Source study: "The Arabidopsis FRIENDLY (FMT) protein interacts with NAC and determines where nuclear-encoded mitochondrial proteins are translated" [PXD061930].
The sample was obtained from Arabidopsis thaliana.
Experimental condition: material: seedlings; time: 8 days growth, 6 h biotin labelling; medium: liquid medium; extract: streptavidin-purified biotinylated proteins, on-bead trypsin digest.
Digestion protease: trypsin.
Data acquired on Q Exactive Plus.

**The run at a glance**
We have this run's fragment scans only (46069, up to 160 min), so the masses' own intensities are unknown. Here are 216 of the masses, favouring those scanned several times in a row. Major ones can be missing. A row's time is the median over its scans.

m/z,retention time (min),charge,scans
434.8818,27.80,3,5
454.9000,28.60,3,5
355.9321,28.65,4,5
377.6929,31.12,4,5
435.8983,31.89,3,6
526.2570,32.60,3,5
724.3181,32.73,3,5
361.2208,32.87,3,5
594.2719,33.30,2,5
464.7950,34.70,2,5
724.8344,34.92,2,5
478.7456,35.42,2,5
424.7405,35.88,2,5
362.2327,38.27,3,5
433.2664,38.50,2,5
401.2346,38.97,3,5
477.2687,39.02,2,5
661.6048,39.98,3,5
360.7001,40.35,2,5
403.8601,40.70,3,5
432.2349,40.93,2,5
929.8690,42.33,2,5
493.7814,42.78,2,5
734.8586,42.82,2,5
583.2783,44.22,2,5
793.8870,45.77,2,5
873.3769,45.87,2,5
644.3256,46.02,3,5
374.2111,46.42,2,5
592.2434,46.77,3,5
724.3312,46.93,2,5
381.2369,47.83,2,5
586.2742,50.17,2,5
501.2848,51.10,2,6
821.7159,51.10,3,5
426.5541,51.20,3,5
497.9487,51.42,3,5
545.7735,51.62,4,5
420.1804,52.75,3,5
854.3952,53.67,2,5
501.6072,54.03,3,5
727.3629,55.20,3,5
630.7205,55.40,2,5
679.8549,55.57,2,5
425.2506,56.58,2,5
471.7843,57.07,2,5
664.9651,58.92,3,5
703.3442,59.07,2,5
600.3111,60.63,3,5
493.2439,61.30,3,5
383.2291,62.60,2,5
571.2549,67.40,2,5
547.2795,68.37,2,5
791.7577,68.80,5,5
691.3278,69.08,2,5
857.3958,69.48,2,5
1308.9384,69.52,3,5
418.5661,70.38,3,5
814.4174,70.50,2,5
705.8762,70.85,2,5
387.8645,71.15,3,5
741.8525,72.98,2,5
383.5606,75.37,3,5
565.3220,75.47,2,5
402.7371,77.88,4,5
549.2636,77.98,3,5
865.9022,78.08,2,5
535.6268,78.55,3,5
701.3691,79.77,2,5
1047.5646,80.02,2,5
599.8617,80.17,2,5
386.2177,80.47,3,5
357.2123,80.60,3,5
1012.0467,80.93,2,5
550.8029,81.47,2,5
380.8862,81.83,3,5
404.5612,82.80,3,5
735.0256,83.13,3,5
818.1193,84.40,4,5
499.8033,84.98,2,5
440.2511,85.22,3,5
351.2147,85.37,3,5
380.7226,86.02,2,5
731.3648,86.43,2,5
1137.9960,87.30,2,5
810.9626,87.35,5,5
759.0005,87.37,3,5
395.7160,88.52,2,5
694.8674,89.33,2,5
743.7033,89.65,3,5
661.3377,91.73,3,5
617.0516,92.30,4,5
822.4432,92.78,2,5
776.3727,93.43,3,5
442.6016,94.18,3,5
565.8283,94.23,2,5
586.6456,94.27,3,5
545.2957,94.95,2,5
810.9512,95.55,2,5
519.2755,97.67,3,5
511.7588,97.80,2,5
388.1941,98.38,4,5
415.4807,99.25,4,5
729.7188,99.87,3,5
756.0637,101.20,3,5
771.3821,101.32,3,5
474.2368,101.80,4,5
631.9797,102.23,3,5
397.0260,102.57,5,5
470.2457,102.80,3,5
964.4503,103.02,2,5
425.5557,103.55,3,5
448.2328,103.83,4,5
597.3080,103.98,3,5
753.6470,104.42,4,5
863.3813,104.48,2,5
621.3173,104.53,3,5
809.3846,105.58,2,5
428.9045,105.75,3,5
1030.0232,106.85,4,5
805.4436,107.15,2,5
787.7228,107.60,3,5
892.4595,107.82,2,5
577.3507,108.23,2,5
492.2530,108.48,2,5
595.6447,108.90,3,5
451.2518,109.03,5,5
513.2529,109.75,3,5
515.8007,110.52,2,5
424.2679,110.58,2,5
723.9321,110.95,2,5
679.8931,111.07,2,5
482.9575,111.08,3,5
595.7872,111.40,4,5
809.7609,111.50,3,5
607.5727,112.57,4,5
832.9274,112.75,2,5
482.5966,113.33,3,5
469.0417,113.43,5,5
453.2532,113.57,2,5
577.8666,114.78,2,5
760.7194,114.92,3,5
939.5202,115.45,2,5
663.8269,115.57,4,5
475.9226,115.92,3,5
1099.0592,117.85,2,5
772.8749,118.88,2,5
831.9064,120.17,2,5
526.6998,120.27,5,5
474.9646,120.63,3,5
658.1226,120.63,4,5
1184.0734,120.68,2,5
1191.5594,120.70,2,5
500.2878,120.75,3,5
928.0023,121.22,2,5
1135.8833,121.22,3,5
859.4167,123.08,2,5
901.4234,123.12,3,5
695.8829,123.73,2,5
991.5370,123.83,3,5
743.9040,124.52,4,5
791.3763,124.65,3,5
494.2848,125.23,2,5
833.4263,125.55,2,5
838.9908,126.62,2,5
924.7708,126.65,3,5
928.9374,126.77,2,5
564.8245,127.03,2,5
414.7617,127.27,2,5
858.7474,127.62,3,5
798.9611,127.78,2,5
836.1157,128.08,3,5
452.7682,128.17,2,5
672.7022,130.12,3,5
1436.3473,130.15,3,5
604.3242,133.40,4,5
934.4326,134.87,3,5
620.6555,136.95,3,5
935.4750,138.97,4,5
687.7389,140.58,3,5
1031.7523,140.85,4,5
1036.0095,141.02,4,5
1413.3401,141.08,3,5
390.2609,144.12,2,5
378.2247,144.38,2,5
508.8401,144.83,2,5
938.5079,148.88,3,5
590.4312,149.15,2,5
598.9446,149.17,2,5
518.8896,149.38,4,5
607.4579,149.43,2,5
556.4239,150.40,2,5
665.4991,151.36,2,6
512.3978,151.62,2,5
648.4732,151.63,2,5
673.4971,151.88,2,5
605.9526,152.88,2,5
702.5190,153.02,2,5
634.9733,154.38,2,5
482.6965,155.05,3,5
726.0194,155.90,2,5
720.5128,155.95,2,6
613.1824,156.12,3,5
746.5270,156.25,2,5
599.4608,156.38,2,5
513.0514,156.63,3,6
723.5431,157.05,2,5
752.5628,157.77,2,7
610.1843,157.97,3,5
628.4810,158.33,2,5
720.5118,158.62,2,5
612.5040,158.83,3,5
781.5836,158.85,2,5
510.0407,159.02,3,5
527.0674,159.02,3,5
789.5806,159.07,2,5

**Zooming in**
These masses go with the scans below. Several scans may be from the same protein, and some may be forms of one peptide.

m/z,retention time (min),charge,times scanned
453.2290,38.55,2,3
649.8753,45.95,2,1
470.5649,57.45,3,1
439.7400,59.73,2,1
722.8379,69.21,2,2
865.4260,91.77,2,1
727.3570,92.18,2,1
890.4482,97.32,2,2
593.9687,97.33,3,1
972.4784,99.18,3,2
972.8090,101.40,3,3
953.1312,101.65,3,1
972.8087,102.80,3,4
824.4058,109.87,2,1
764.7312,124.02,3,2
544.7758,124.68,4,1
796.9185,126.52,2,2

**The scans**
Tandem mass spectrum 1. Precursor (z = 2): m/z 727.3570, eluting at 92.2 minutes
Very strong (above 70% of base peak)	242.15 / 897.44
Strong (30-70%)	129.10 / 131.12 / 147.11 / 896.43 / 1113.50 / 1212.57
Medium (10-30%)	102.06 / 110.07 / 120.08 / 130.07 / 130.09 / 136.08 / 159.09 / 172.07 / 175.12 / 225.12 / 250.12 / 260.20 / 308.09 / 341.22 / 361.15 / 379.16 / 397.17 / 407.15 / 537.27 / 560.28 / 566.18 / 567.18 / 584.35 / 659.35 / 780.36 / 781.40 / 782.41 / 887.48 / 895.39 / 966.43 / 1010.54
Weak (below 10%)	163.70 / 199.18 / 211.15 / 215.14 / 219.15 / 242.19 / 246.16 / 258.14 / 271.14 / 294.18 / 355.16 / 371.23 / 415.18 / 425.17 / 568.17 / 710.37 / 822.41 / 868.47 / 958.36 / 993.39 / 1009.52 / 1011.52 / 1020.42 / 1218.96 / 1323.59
Sequences that fit: {"IQVFADNETFNR": "confident, 99%"}
Assigned peaks: imm(E) 102.06; imm(F) 120.08; y1 175.12; b2-NH3 225.12; b2 242.15; b3 341.22; y4 537.27; y6 780.36; y7 895.39; y8 966.43; y9 1113.50; y10 1212.57; y11-NH3 1323.59

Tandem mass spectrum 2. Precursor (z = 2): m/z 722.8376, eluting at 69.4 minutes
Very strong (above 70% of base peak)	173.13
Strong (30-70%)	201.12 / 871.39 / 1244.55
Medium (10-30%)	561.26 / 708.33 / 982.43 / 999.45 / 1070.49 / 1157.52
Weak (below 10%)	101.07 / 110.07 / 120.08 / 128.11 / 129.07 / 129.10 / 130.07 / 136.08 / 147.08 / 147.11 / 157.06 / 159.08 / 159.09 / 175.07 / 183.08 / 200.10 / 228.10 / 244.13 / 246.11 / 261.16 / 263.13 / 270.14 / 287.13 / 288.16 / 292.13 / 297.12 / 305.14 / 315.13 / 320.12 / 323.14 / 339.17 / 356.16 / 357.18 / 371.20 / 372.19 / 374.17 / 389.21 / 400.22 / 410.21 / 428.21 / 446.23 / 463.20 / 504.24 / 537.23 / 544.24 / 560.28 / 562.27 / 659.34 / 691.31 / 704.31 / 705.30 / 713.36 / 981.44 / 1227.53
Sequences that fit: {"SISSAQYFGDQNK": "confident, 99%"}
Assigned peaks: imm(Q) 101.07; imm(F) 120.08; y1-H2O 129.10; imm(Y) 136.08; internal SS-CO 147.08; y1 147.11; internal SS-H2O 157.06; internal SA 159.08; a2 173.13; internal SS 175.07; internal AQ 200.10; b2 201.12; internal SSA-H2O 228.10; y2-NH3 244.13; internal SSA 246.11; y2 261.16; b3-H2O 270.14; internal SAQ 287.13; b3 288.16; internal QY 292.13; internal FGD 320.12; b4-H2O 357.18; y3-H2O 371.20; y3-NH3 372.19; internal SSAQ 374.17; y3 389.21; b5-H2O 428.21; b5 446.23; y4 504.24; y5-NH3 544.24; y5 561.26; y6 708.33; y7 871.39; y8-H2O 981.44; y8-NH3 982.43; y8 999.45; y9 1070.49; y10 1157.52; y11-NH3 1227.53; y11 1244.55

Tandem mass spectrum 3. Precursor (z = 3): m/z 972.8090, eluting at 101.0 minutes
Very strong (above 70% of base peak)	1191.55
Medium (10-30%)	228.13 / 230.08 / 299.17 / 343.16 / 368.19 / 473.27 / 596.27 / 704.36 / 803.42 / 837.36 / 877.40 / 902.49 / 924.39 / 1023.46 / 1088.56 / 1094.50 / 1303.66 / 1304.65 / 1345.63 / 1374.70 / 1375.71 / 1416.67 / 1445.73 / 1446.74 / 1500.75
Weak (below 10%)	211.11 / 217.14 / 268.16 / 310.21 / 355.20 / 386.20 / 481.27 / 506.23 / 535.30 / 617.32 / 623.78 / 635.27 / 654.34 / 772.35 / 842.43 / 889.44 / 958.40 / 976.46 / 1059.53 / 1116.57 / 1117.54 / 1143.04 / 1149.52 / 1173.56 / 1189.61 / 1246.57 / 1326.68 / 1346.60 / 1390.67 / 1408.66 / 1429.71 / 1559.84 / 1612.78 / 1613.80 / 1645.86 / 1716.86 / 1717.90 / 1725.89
Sequences that fit: {"DNLYEQKPEEVAPVIPAVSSTNN(deam)GESK": "likely, 80%", "DNLYEQKPEEVAPVIPAVSSTN(deam)NGESK": "unlikely, 15%"}
The fragments leave the site open.
Assigned peaks for the leading candidate: internal NL 228.13; b2 230.08; internal VAP 268.16; internal PVI 310.21; b3 343.16; internal EQK-H2O 368.19; internal EQK 386.20; b4 506.23; y12 2+ 596.27; b10 2+ 623.78; b5 635.27; y8 837.36; y9 924.39; y10 1023.46; y11 1094.50; y12-H2O 1173.56; y12 1191.55; b10 1246.57; y13 1304.65; b11 1345.63; b12 1416.67; y15 1500.75; b14 1612.78; b14 13C 1613.80; b15 1725.89

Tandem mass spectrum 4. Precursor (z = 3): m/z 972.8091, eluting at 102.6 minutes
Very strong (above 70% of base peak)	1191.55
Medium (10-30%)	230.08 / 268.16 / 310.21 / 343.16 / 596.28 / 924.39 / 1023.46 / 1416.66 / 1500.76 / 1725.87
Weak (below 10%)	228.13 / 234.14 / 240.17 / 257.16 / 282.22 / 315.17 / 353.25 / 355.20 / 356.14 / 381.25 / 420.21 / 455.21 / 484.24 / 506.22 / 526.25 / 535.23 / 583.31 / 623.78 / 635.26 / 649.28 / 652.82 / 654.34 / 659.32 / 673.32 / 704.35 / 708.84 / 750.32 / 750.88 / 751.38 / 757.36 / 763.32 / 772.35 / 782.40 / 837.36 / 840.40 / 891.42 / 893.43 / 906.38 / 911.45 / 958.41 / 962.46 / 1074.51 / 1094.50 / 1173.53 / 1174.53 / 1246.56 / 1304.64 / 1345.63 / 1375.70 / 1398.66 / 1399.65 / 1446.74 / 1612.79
Sequences that fit: {"DNLYEQKPEEVAPVIPAVSSTNN(deam)GESK": "confident, 98%"}
Assigned peaks: internal NL 228.13; b2 230.08; y2 234.14; internal QK 257.16; internal VAP 268.16; internal PVI 310.21; a3 315.17; b3 343.16; internal KPE 355.20; internal PEE 356.14; internal APVI 381.25; y4 420.21; internal PEEV 455.21; internal KPEE 484.24; b4 506.22; internal PEEVA 526.25; y5 535.23; y12 2+ 596.28; b10 2+ 623.78; b5 635.26; y6 649.28; y13 2+ 652.82; b11 2+ 673.32; b12 2+ 708.84; y7 750.32; y15 2+ 750.88; y15 2+ 13C 751.38; b13 2+ 757.36; b6 763.32; y8 837.36; b7 891.42; y9-H2O 906.38; y9 924.39; y10 1023.46; y11 1094.50; y12-H2O 1173.53; y12-NH3 1174.53; y12 1191.55; b10 1246.56; y13 1304.64; b11 1345.63; b12-H2O 1398.66; b12 1416.66; y15 1500.76; b14 1612.79; b15 1725.87

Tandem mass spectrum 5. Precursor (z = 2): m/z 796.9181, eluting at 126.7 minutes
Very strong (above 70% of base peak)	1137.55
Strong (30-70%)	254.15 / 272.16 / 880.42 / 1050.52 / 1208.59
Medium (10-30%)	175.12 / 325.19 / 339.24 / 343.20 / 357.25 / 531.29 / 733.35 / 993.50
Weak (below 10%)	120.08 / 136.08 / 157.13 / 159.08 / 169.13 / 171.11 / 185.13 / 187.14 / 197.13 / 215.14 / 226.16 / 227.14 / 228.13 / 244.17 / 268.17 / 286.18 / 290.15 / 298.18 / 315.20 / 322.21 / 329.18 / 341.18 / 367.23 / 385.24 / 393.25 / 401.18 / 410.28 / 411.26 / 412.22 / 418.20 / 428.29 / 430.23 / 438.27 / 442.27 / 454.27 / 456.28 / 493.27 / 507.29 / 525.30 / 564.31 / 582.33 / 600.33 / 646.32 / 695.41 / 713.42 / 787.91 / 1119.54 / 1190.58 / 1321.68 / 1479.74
Sequences that fit: {"LGTLASGIFSDIQDR": "confident, 99%"}
Assigned peaks: imm(F) 120.08; internal LA-CO 157.13; internal GT 159.08; b2 171.11; y1 175.12; internal LA 185.13; internal TL-CO 187.14; internal TL-H2O 197.13; internal TL 215.14; a3 244.17; b3-H2O 254.15; internal TLA-H2O 268.17; b3 272.16; internal TLA 286.18; y2 290.15; internal LASG 329.18; internal GTLA 343.20; a4 357.25; b4-H2O 367.23; b4 385.24; y3-NH3 401.18; y3 418.20; a5 428.29; b5-H2O 438.27; b5 456.28; b6-H2O 525.30; y4 531.29; b7-H2O 582.33; b7 600.33; y5 646.32; b8-H2O 695.41; b8 713.42; y6 733.35; precursor-H2O 2+ 787.91; y7 880.42; y8 993.50; y9 1050.52; y10-H2O 1119.54; y10 1137.55; y11-H2O 1190.58; y11 1208.59; y12 1321.68; y14 1479.74

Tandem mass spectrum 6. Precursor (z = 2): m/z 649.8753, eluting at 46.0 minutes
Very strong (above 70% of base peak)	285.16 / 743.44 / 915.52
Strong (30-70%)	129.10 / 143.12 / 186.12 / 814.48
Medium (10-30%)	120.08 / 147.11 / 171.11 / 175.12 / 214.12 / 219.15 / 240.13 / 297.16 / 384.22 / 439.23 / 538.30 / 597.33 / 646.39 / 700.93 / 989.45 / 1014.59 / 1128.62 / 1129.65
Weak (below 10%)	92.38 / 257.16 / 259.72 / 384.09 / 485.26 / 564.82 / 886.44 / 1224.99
Sequences that fit: {"AVNVTAPGGGSLKK": "confident, 99%"}
Assigned peaks: y1-H2O 129.10; a2 143.12; y1 147.11; b2 171.11; internal VN-CO 186.12; internal VN 214.12; a3 257.16; b3 285.16; b4 384.22; b6-H2O 538.30; y12 2+ 564.82; y7 646.39; y8 743.44; y9 814.48; y10 915.52; y11 1014.59; y12 1128.62

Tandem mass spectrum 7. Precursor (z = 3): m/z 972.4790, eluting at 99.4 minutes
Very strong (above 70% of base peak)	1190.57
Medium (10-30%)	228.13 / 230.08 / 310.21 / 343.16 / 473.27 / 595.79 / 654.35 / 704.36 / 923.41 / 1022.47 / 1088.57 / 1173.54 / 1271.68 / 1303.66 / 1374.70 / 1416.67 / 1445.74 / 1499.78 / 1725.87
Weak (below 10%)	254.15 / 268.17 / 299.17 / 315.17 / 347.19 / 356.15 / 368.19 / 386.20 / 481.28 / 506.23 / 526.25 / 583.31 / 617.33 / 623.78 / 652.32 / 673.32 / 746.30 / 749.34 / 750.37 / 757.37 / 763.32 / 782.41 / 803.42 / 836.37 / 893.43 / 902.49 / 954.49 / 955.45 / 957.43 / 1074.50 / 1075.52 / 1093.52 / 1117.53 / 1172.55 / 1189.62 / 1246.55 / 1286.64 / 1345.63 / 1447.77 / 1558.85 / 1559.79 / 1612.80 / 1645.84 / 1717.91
Compared with scan 4, the neutral mass is about 0.99 Da lighter. Recurring here: scan 4's b10, b10 2+, b11, b11 2+, b12, b13 2+, b14 and b15. Shifted by that mass: that scan's y7 to 749.34, y8 to 836.37, y9 to 923.41, y10 to 1022.47, y11 to 1093.52.
Sequences that fit: {"DNLYEQKPEEVAPVIPAVSSTNNGESK": "confident, 99%"}
Assigned peaks: internal NL 228.13; b2 230.08; internal VAP 268.17; internal PVI 310.21; a3 315.17; b3 343.16; internal PEE 356.15; internal EQK-H2O 368.19; internal EQK 386.20; b4 506.23; internal PEEVA 526.25; y12 2+ 595.79; b10 2+ 623.78; y13 2+ 652.32; b11 2+ 673.32; b6-NH3 746.30; y7 749.34; b13 2+ 757.37; b6 763.32; y8 836.37; y9 923.41; y10 1022.47; y11-H2O 1075.52; y11 1093.52; b9 1117.53; y12-H2O 1172.55; y12-NH3 1173.54; y12 1190.57; b10 1246.55; y13-NH3 1286.64; y13 1303.66; b11 1345.63; b12 1416.67; y15 1499.78; b14 1612.80; b15 1725.87

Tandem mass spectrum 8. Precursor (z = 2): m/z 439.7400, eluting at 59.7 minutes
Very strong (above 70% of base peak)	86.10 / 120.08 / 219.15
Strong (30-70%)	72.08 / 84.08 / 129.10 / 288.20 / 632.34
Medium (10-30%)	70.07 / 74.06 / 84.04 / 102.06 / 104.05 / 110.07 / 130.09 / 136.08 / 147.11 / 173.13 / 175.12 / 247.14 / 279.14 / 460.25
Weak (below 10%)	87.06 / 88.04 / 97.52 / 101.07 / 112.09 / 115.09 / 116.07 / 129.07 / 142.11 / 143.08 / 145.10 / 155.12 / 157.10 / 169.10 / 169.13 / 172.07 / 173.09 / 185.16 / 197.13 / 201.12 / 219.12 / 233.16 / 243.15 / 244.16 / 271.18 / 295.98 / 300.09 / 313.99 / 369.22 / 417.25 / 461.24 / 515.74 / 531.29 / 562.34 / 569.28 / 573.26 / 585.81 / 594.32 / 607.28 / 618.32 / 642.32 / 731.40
Sequences that fit: {"FVTAGDIR": "confident, 99%"}
Assigned peaks: imm(V) 72.08; imm(T) 74.06; imm(L/I) 86.10; imm(D) 88.04; internal AG-CO 101.07; imm(R-NH3) 112.09; imm(F) 120.08; internal AG 129.07; internal TA-CO 145.10; internal TA 173.09; internal VT-CO 173.13; y1 175.12; internal VT 201.12; a2 219.15; b2 247.14; y2-NH3 271.18; y2 288.20; y4 460.25; y5 531.29; b6-H2O 573.26; y6 632.34; y7 731.40

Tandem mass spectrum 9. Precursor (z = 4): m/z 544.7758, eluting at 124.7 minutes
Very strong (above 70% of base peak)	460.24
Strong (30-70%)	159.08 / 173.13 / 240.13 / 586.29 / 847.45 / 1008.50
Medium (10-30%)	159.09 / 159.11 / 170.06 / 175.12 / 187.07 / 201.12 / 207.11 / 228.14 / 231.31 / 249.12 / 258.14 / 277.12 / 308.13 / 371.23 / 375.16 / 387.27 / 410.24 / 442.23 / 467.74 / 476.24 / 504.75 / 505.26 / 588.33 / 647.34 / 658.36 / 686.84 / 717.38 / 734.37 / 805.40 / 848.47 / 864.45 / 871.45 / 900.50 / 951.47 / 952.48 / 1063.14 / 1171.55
Sequences that fit: {"SAFEKLESIYGSFEKPSEK": "confident, 99%"}
Assigned peaks: b2 159.08; internal SI-CO 173.13; internal SI 201.12; internal FE-CO 249.12; y2-H2O 258.14; internal FE 277.12; internal YGS 308.13; internal EKL 371.23; y4-H2O 442.23; y4 460.24; y8 2+ 476.24; y9 2+ 504.75; y10 2+ 586.29; y5 588.33; b6-H2O 658.36; y6 717.38; b7 805.40; y7 864.45; y15 2+ 871.45; y8 951.47; y8 13C 952.48; y9 1008.50; y10 1171.55

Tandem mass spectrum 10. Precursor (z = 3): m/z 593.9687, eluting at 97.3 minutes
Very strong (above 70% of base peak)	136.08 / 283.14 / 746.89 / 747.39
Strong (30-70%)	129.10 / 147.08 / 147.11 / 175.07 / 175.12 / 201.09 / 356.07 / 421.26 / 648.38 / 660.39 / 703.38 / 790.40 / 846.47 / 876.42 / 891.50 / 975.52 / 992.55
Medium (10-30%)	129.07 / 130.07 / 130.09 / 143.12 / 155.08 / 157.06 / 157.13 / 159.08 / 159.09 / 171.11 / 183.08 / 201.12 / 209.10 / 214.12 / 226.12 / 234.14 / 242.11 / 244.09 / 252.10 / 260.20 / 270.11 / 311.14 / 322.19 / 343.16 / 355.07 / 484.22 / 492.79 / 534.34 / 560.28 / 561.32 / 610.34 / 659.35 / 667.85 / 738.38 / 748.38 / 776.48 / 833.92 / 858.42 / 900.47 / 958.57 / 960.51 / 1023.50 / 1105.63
Sequences that fit: {"(ac)-ASSSADNLTDKNIVFR": "confident, 99%"}
Assigned peaks: y1 175.12; b2-H2O 183.08; b2 201.09; b3-H2O 270.11; y2 322.19; y3 421.26; y4 534.34; y10 2+ 610.34; y5 648.38; y11-NH3 2+ 659.35; y11 2+ 667.85; y12 2+ 703.38; y13-NH3 2+ 738.38; y13 2+ 746.89; y13 2+ 13C 747.39; y6 776.48; y14 2+ 790.40; y15 2+ 833.92; y7 891.50; y8-NH3 975.52; y8 992.55; y9 1105.63
Another precursor seems to contribute: VNEWVAEITK/2 at m/z 594.82, with y1 147.11; b2 214.12; b3 343.16; y5 561.32; y6 660.39; y7 846.47

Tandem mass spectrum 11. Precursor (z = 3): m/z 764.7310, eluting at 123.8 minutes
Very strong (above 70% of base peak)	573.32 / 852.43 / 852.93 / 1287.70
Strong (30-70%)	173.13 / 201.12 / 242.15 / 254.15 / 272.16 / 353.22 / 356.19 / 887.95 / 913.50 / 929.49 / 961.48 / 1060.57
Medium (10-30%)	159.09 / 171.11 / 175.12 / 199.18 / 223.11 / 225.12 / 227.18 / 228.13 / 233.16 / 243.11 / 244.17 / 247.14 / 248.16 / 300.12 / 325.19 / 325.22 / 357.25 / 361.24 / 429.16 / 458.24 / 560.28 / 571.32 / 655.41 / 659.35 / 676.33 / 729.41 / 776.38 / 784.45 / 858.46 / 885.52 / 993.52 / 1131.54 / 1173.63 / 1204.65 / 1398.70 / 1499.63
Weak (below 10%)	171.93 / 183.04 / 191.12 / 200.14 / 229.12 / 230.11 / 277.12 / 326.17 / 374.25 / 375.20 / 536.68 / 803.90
Sequences that fit: {"GLTVFAPSDEAFKAEGVPDLTK": "confident, 99%"}
Assigned peaks: b2 171.11; a3 244.17; y2 248.16; b3-H2O 254.15; b3 272.16; internal PSD 300.12; internal PDL 326.17; b4-H2O 353.22; y3 361.24; internal PSDE 429.16; b6-H2O 571.32; y5 573.32; y7 729.41; y15 2+ 803.90; y16 2+ 852.43; y16 2+ 13C 852.93; y8 858.46; y17 2+ 887.95; y9 929.49; y18 2+ 961.48; y11 1204.65

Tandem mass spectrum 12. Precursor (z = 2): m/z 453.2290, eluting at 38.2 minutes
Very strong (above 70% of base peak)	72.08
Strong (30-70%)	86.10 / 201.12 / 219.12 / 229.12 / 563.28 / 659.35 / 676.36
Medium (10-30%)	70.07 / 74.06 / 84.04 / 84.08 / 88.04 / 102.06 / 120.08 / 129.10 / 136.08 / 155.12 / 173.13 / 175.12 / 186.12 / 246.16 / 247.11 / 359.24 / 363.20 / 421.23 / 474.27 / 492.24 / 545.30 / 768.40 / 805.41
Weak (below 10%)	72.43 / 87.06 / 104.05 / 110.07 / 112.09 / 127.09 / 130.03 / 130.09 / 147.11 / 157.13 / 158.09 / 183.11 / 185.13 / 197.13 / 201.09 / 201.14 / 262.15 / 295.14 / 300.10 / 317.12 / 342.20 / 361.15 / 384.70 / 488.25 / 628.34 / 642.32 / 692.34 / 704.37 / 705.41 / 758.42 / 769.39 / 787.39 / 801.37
Sequences that fit: {"M(ox)VNADLAR": "confident, 99%"}
Assigned peaks: imm(V) 72.08; imm(L/I) 86.10; imm(N) 87.06; imm(D) 88.04; imm(M) 104.05; imm(R-NH3) 112.09; y1-NH3 158.09; y1 175.12; b2-CH4SO 183.11; a2 219.12; y2 246.16; b2 247.11; y3 359.24; b3 361.15; precursor-CH4SO 2+ 421.23; y4 474.27; y6-NH3 642.32; y6 659.35; y7 758.42
Another precursor seems to contribute: VELAETSR/2 at m/z 452.74, with b2 229.12; y2 262.15; b3 342.20; y3 363.20; y4 492.24; y5 563.28; y6 676.36; y7 805.41

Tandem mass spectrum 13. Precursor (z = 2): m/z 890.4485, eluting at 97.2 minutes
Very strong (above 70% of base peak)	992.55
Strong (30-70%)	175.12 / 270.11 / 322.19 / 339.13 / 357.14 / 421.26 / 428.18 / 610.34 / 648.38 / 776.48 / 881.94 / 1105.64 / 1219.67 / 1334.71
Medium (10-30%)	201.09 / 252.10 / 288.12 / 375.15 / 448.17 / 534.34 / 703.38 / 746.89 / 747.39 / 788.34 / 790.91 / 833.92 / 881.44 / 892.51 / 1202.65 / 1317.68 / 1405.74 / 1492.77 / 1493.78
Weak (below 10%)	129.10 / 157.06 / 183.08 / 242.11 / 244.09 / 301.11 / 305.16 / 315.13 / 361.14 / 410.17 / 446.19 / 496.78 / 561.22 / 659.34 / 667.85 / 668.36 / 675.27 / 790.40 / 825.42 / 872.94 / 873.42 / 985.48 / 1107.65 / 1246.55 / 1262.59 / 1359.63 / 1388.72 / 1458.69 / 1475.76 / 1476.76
The same neutral mass as scan 10, in a different charge state and at about the same time. Recurring here: scan 10's y8, y9, y10 2+, y11 2+, y12 2+, y13 2+, y14 2+ and y15 2+.
Sequences that fit: {"(ac)-ASSSADNLTDKNIVFR": "confident, 99%"}
Assigned peaks: y1 175.12; b2-H2O 183.08; b2 201.09; b3-H2O 270.11; b3 288.12; internal ADN 301.11; y2-NH3 305.16; y2 322.19; b4-H2O 357.14; internal SSAD 361.14; b4 375.15; y3 421.26; b5-H2O 428.18; b5 446.19; y8 2+ 496.78; y4 534.34; b6 561.22; y10 2+ 610.34; y5 648.38; y11-NH3 2+ 659.34; y11 2+ 667.85; y11 2+ 13C 668.36; b7 675.27; y12 2+ 703.38; y13 2+ 746.89; y13 2+ 13C 747.39; y6 776.48; b8 788.34; y14 2+ 790.40; y14 2+ 13C 790.91; y15-NH3 2+ 825.42; y15 2+ 833.92; precursor-H2O 2+ 881.44; precursor-NH3 2+ 881.94; y8 992.55; y9 1105.64; y10-NH3 1202.65; y10 1219.67; b12 1246.55; y11-NH3 1317.68; y11 1334.71; b13 1359.63; y12-NH3 1388.72; y12 1405.74; b14 1458.69; y13-NH3 1475.76; y13-NH3 13C 1476.76; y13 1492.77; y13 13C 1493.78

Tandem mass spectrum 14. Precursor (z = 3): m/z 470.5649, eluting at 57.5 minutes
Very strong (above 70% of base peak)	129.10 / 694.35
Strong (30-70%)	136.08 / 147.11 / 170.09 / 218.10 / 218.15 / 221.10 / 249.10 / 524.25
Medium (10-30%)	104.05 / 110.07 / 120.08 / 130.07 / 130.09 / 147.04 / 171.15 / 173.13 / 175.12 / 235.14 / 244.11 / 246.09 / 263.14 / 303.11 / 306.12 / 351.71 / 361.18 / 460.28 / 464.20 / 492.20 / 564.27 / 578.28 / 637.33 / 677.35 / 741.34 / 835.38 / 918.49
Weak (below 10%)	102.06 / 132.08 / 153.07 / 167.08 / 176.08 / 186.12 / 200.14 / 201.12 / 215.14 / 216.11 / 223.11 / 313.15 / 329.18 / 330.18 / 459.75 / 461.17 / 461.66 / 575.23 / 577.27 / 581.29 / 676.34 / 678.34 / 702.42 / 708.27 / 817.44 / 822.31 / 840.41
Sequences that fit: {"(pyro)-QHGWTDGGKIEAK": "confident, 99%"}
Assigned peaks: imm(E) 102.06; imm(H) 110.07; y1-H2O 129.10; y1-NH3 130.09; y1 147.11; y2-H2O 200.14; y2-NH3 201.12; y2 218.15; a2 221.10; b2 249.10; b3 306.12; y3-H2O 329.18; y7 2+ 351.71; y9 2+ 459.75; y4 460.28; a4 464.20; b4 492.20; b5-H2O 575.23; y11 2+ 581.29; y7 702.42; b6 708.27; y8 817.44; b8 822.31; y9 918.49

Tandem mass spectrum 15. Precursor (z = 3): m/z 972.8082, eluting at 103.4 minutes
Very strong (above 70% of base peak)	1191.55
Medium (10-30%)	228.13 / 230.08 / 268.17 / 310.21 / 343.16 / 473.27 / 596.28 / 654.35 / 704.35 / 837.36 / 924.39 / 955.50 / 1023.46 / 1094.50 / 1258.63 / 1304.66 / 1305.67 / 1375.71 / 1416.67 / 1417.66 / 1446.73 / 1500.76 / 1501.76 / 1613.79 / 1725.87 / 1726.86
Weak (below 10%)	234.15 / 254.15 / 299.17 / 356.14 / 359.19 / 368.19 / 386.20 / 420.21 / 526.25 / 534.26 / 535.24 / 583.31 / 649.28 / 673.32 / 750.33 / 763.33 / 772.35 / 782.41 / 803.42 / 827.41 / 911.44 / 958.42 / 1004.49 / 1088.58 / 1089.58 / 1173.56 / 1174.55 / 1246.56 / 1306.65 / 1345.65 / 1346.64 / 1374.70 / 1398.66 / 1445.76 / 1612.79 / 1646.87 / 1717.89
Same precursor as scan 4. Shared peaks include that scan's y7, y8, y9, y10, y11, y12, y12 2+ and y15.
Sequences that fit: {"DNLYEQKPEEVAPVIPAVSSTNN(deam)GESK": "likely, 75%", "DNLYEQKPEEVAPVIPAVSSTN(deam)NGESK": "unlikely, 20%"}
The fragments leave the site open.
Assigned peaks for the leading candidate: internal NL 228.13; b2 230.08; y2 234.15; internal VAP 268.17; internal PVI 310.21; b3 343.16; internal PEE 356.14; internal EQK-H2O 368.19; internal EQK 386.20; y4 420.21; internal PEEVA 526.25; internal LYEQ 534.26; y5 535.24; y12 2+ 596.28; y6 649.28; b11 2+ 673.32; y7 750.33; b6 763.33; y17-NH3 2+ 827.41; y8 837.36; y9 924.39; y20-H2O 2+ 1004.49; y10 1023.46; y11 1094.50; y12 1191.55; b10 1246.56; b12-H2O 1398.66; b12 1416.67; b12 13C 1417.66; y15 1500.76; y15 13C 1501.76; b14 1612.79; b15 1725.87

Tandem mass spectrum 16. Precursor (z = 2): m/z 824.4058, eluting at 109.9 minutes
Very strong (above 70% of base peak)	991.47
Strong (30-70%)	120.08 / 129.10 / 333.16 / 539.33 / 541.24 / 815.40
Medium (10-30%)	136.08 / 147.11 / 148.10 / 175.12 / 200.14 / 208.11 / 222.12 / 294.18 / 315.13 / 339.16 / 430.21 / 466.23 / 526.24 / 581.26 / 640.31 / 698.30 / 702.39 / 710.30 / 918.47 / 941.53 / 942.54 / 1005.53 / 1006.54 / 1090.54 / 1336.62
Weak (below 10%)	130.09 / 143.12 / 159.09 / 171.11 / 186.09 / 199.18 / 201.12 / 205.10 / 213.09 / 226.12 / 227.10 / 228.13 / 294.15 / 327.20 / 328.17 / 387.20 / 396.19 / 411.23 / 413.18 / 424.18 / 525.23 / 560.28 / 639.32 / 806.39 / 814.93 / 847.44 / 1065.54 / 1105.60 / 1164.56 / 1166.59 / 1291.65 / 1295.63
Sequences that fit: {"QPFGQVPAIEDGDFK": "confident, 99%"}
Assigned peaks: imm(F) 120.08; y1-H2O 129.10; y1-NH3 130.09; y1 147.11; internal GQ 186.09; internal QV-CO 200.14; internal FG 205.10; b2-H2O 208.11; b2 226.12; internal QV 228.13; y2 294.18; internal FGQ 333.16; internal PAIE 411.23; b4-NH3 413.18; b4 430.21; y4 466.23; b5-NH3 541.24; y5 581.26; b6-NH3 640.31; y6 710.30; precursor-H2O 2+ 815.40; y9 991.47; y10 1090.54; b11-H2O 1164.56; b13-H2O 1336.62

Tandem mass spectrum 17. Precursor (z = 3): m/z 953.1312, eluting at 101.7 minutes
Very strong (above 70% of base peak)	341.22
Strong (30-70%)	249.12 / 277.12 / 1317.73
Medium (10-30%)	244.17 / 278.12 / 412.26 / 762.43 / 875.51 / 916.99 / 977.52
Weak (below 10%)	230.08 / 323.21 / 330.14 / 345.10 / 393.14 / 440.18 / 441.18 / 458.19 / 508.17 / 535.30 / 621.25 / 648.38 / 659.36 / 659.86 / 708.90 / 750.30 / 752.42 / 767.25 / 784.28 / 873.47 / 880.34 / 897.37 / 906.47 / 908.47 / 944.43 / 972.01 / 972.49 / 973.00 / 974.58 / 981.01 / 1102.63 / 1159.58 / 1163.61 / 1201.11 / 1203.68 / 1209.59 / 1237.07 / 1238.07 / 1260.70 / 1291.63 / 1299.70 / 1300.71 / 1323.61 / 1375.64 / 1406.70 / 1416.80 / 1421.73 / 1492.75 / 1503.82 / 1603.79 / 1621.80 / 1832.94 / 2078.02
Sequences that fit: {"FEYNDDLQSGGQSVGGTQVLNHVAPPK": "confident, 99%"}
Assigned peaks: internal ND 230.08; y2 244.17; a2 249.12; b2 277.12; y3-H2O 323.21; internal QSGG 330.14; y3 341.22; internal NDD 345.10; internal YND 393.14; y4 412.26; b3 440.18; internal YNDD 508.17; y6 648.38; y13 2+ 659.36; y13 2+ 13C 659.86; y14 2+ 708.90; y15 2+ 752.42; y7 762.43; b6-NH3 767.25; b6 784.28; y18 2+ 873.47; y8 875.51; b7-NH3 880.34; b7 897.37; y19-NH3 2+ 908.47; y19 2+ 916.99; y20-H2O 2+ 972.01; y20-NH3 2+ 972.49; y20-NH3 2+ 13C 973.00; y9 974.58; y20 2+ 981.01; y10 1102.63; y11 1203.68; y24 2+ 1209.59; y12 1260.70; y13-NH3 1300.71; y13 1317.73; y14 1416.80; y15 1503.82; y19 1832.94

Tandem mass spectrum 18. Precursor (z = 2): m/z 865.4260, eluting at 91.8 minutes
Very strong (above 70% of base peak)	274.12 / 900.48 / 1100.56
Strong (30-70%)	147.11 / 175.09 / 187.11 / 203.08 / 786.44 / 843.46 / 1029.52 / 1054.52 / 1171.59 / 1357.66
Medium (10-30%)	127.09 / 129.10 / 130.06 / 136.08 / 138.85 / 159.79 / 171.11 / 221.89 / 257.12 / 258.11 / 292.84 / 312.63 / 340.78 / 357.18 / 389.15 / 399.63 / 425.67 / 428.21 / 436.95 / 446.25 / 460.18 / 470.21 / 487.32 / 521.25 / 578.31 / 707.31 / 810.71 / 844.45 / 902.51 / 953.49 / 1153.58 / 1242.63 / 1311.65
Sequences that fit: {"AMAVDAAAEGGPSDLNLK": "confident, 99%"}
Assigned peaks: y1-H2O 129.10; y1 147.11; internal AV 171.11; a2 175.09; b2 203.08; internal DAA 258.11; b3 274.12; internal AVDA 357.18; y4 487.32; y7 786.44; y8 843.46; y9 900.48; y10 1029.52; y11 1100.56; y12-H2O 1153.58; y12 1171.59; y13 1242.63; y14 1357.66

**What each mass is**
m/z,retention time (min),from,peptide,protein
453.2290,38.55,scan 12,M(ox)VNADLAR,RPL4D (or a close relative)
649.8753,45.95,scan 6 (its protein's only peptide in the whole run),AVNVTAPGGGSLKK,CSP1 (rests on one peptide)
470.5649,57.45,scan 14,(pyro)-QHGWTDGGKIEAK,AGD8
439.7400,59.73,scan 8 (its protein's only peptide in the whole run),FVTAGDIR,OTU1 (rests on one peptide)
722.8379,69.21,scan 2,SISSAQYFGDQNK,AGD8
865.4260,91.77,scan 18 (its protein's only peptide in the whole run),AMAVDAAAEGGPSDLNLK,UGT75C1 (rests on one peptide)
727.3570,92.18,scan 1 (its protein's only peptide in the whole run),IQVFADNETFNR,LPAT2 (rests on one peptide)
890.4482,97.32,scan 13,(ac)-ASSSADNLTDKNIVFR,AGD8
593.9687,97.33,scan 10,(ac)-ASSSADNLTDKNIVFR,AGD8
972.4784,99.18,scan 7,DNLYEQKPEEVAPVIPAVSSTNNGESK,AGD8
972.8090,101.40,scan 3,DNLYEQKPEEVAPVIPAVSSTNN(deam)GESK (site uncertain),AGD8
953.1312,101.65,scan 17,FEYNDDLQSGGQSVGGTQVLNHVAPPK,AGD8
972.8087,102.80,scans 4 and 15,DNLYEQKPEEVAPVIPAVSSTNN(deam)GESK,AGD8
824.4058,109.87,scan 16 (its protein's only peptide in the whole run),QPFGQVPAIEDGDFK,GSTF12 (rests on one peptide)
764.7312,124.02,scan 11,GLTVFAPSDEAFKAEGVPDLTK,FLA8
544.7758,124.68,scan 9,SAFEKLESIYGSFEKPSEK,RPL4D (or a close relative)
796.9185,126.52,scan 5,LGTLASGIFSDIQDR,AGD8

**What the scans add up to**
- Scans 2, 3, 4, 5, 7, 10, 13, 14, 15 and 17: 6 peptides of Probable ADP-ribosylation factor GTPase-activating protein AGD8 (AGD8, Q8H100). These scans cover residues 2-17, 95-107, 213-239, 250-276, 318-330 and 397-411 of its 413 residues.
- Scans 9 and 12: 2 peptides of Large ribosomal subunit protein uL4y (RPL4D, P49691). These scans cover residues 262-280 and 291-298 of its 407 residues. Each could also come from a close relative.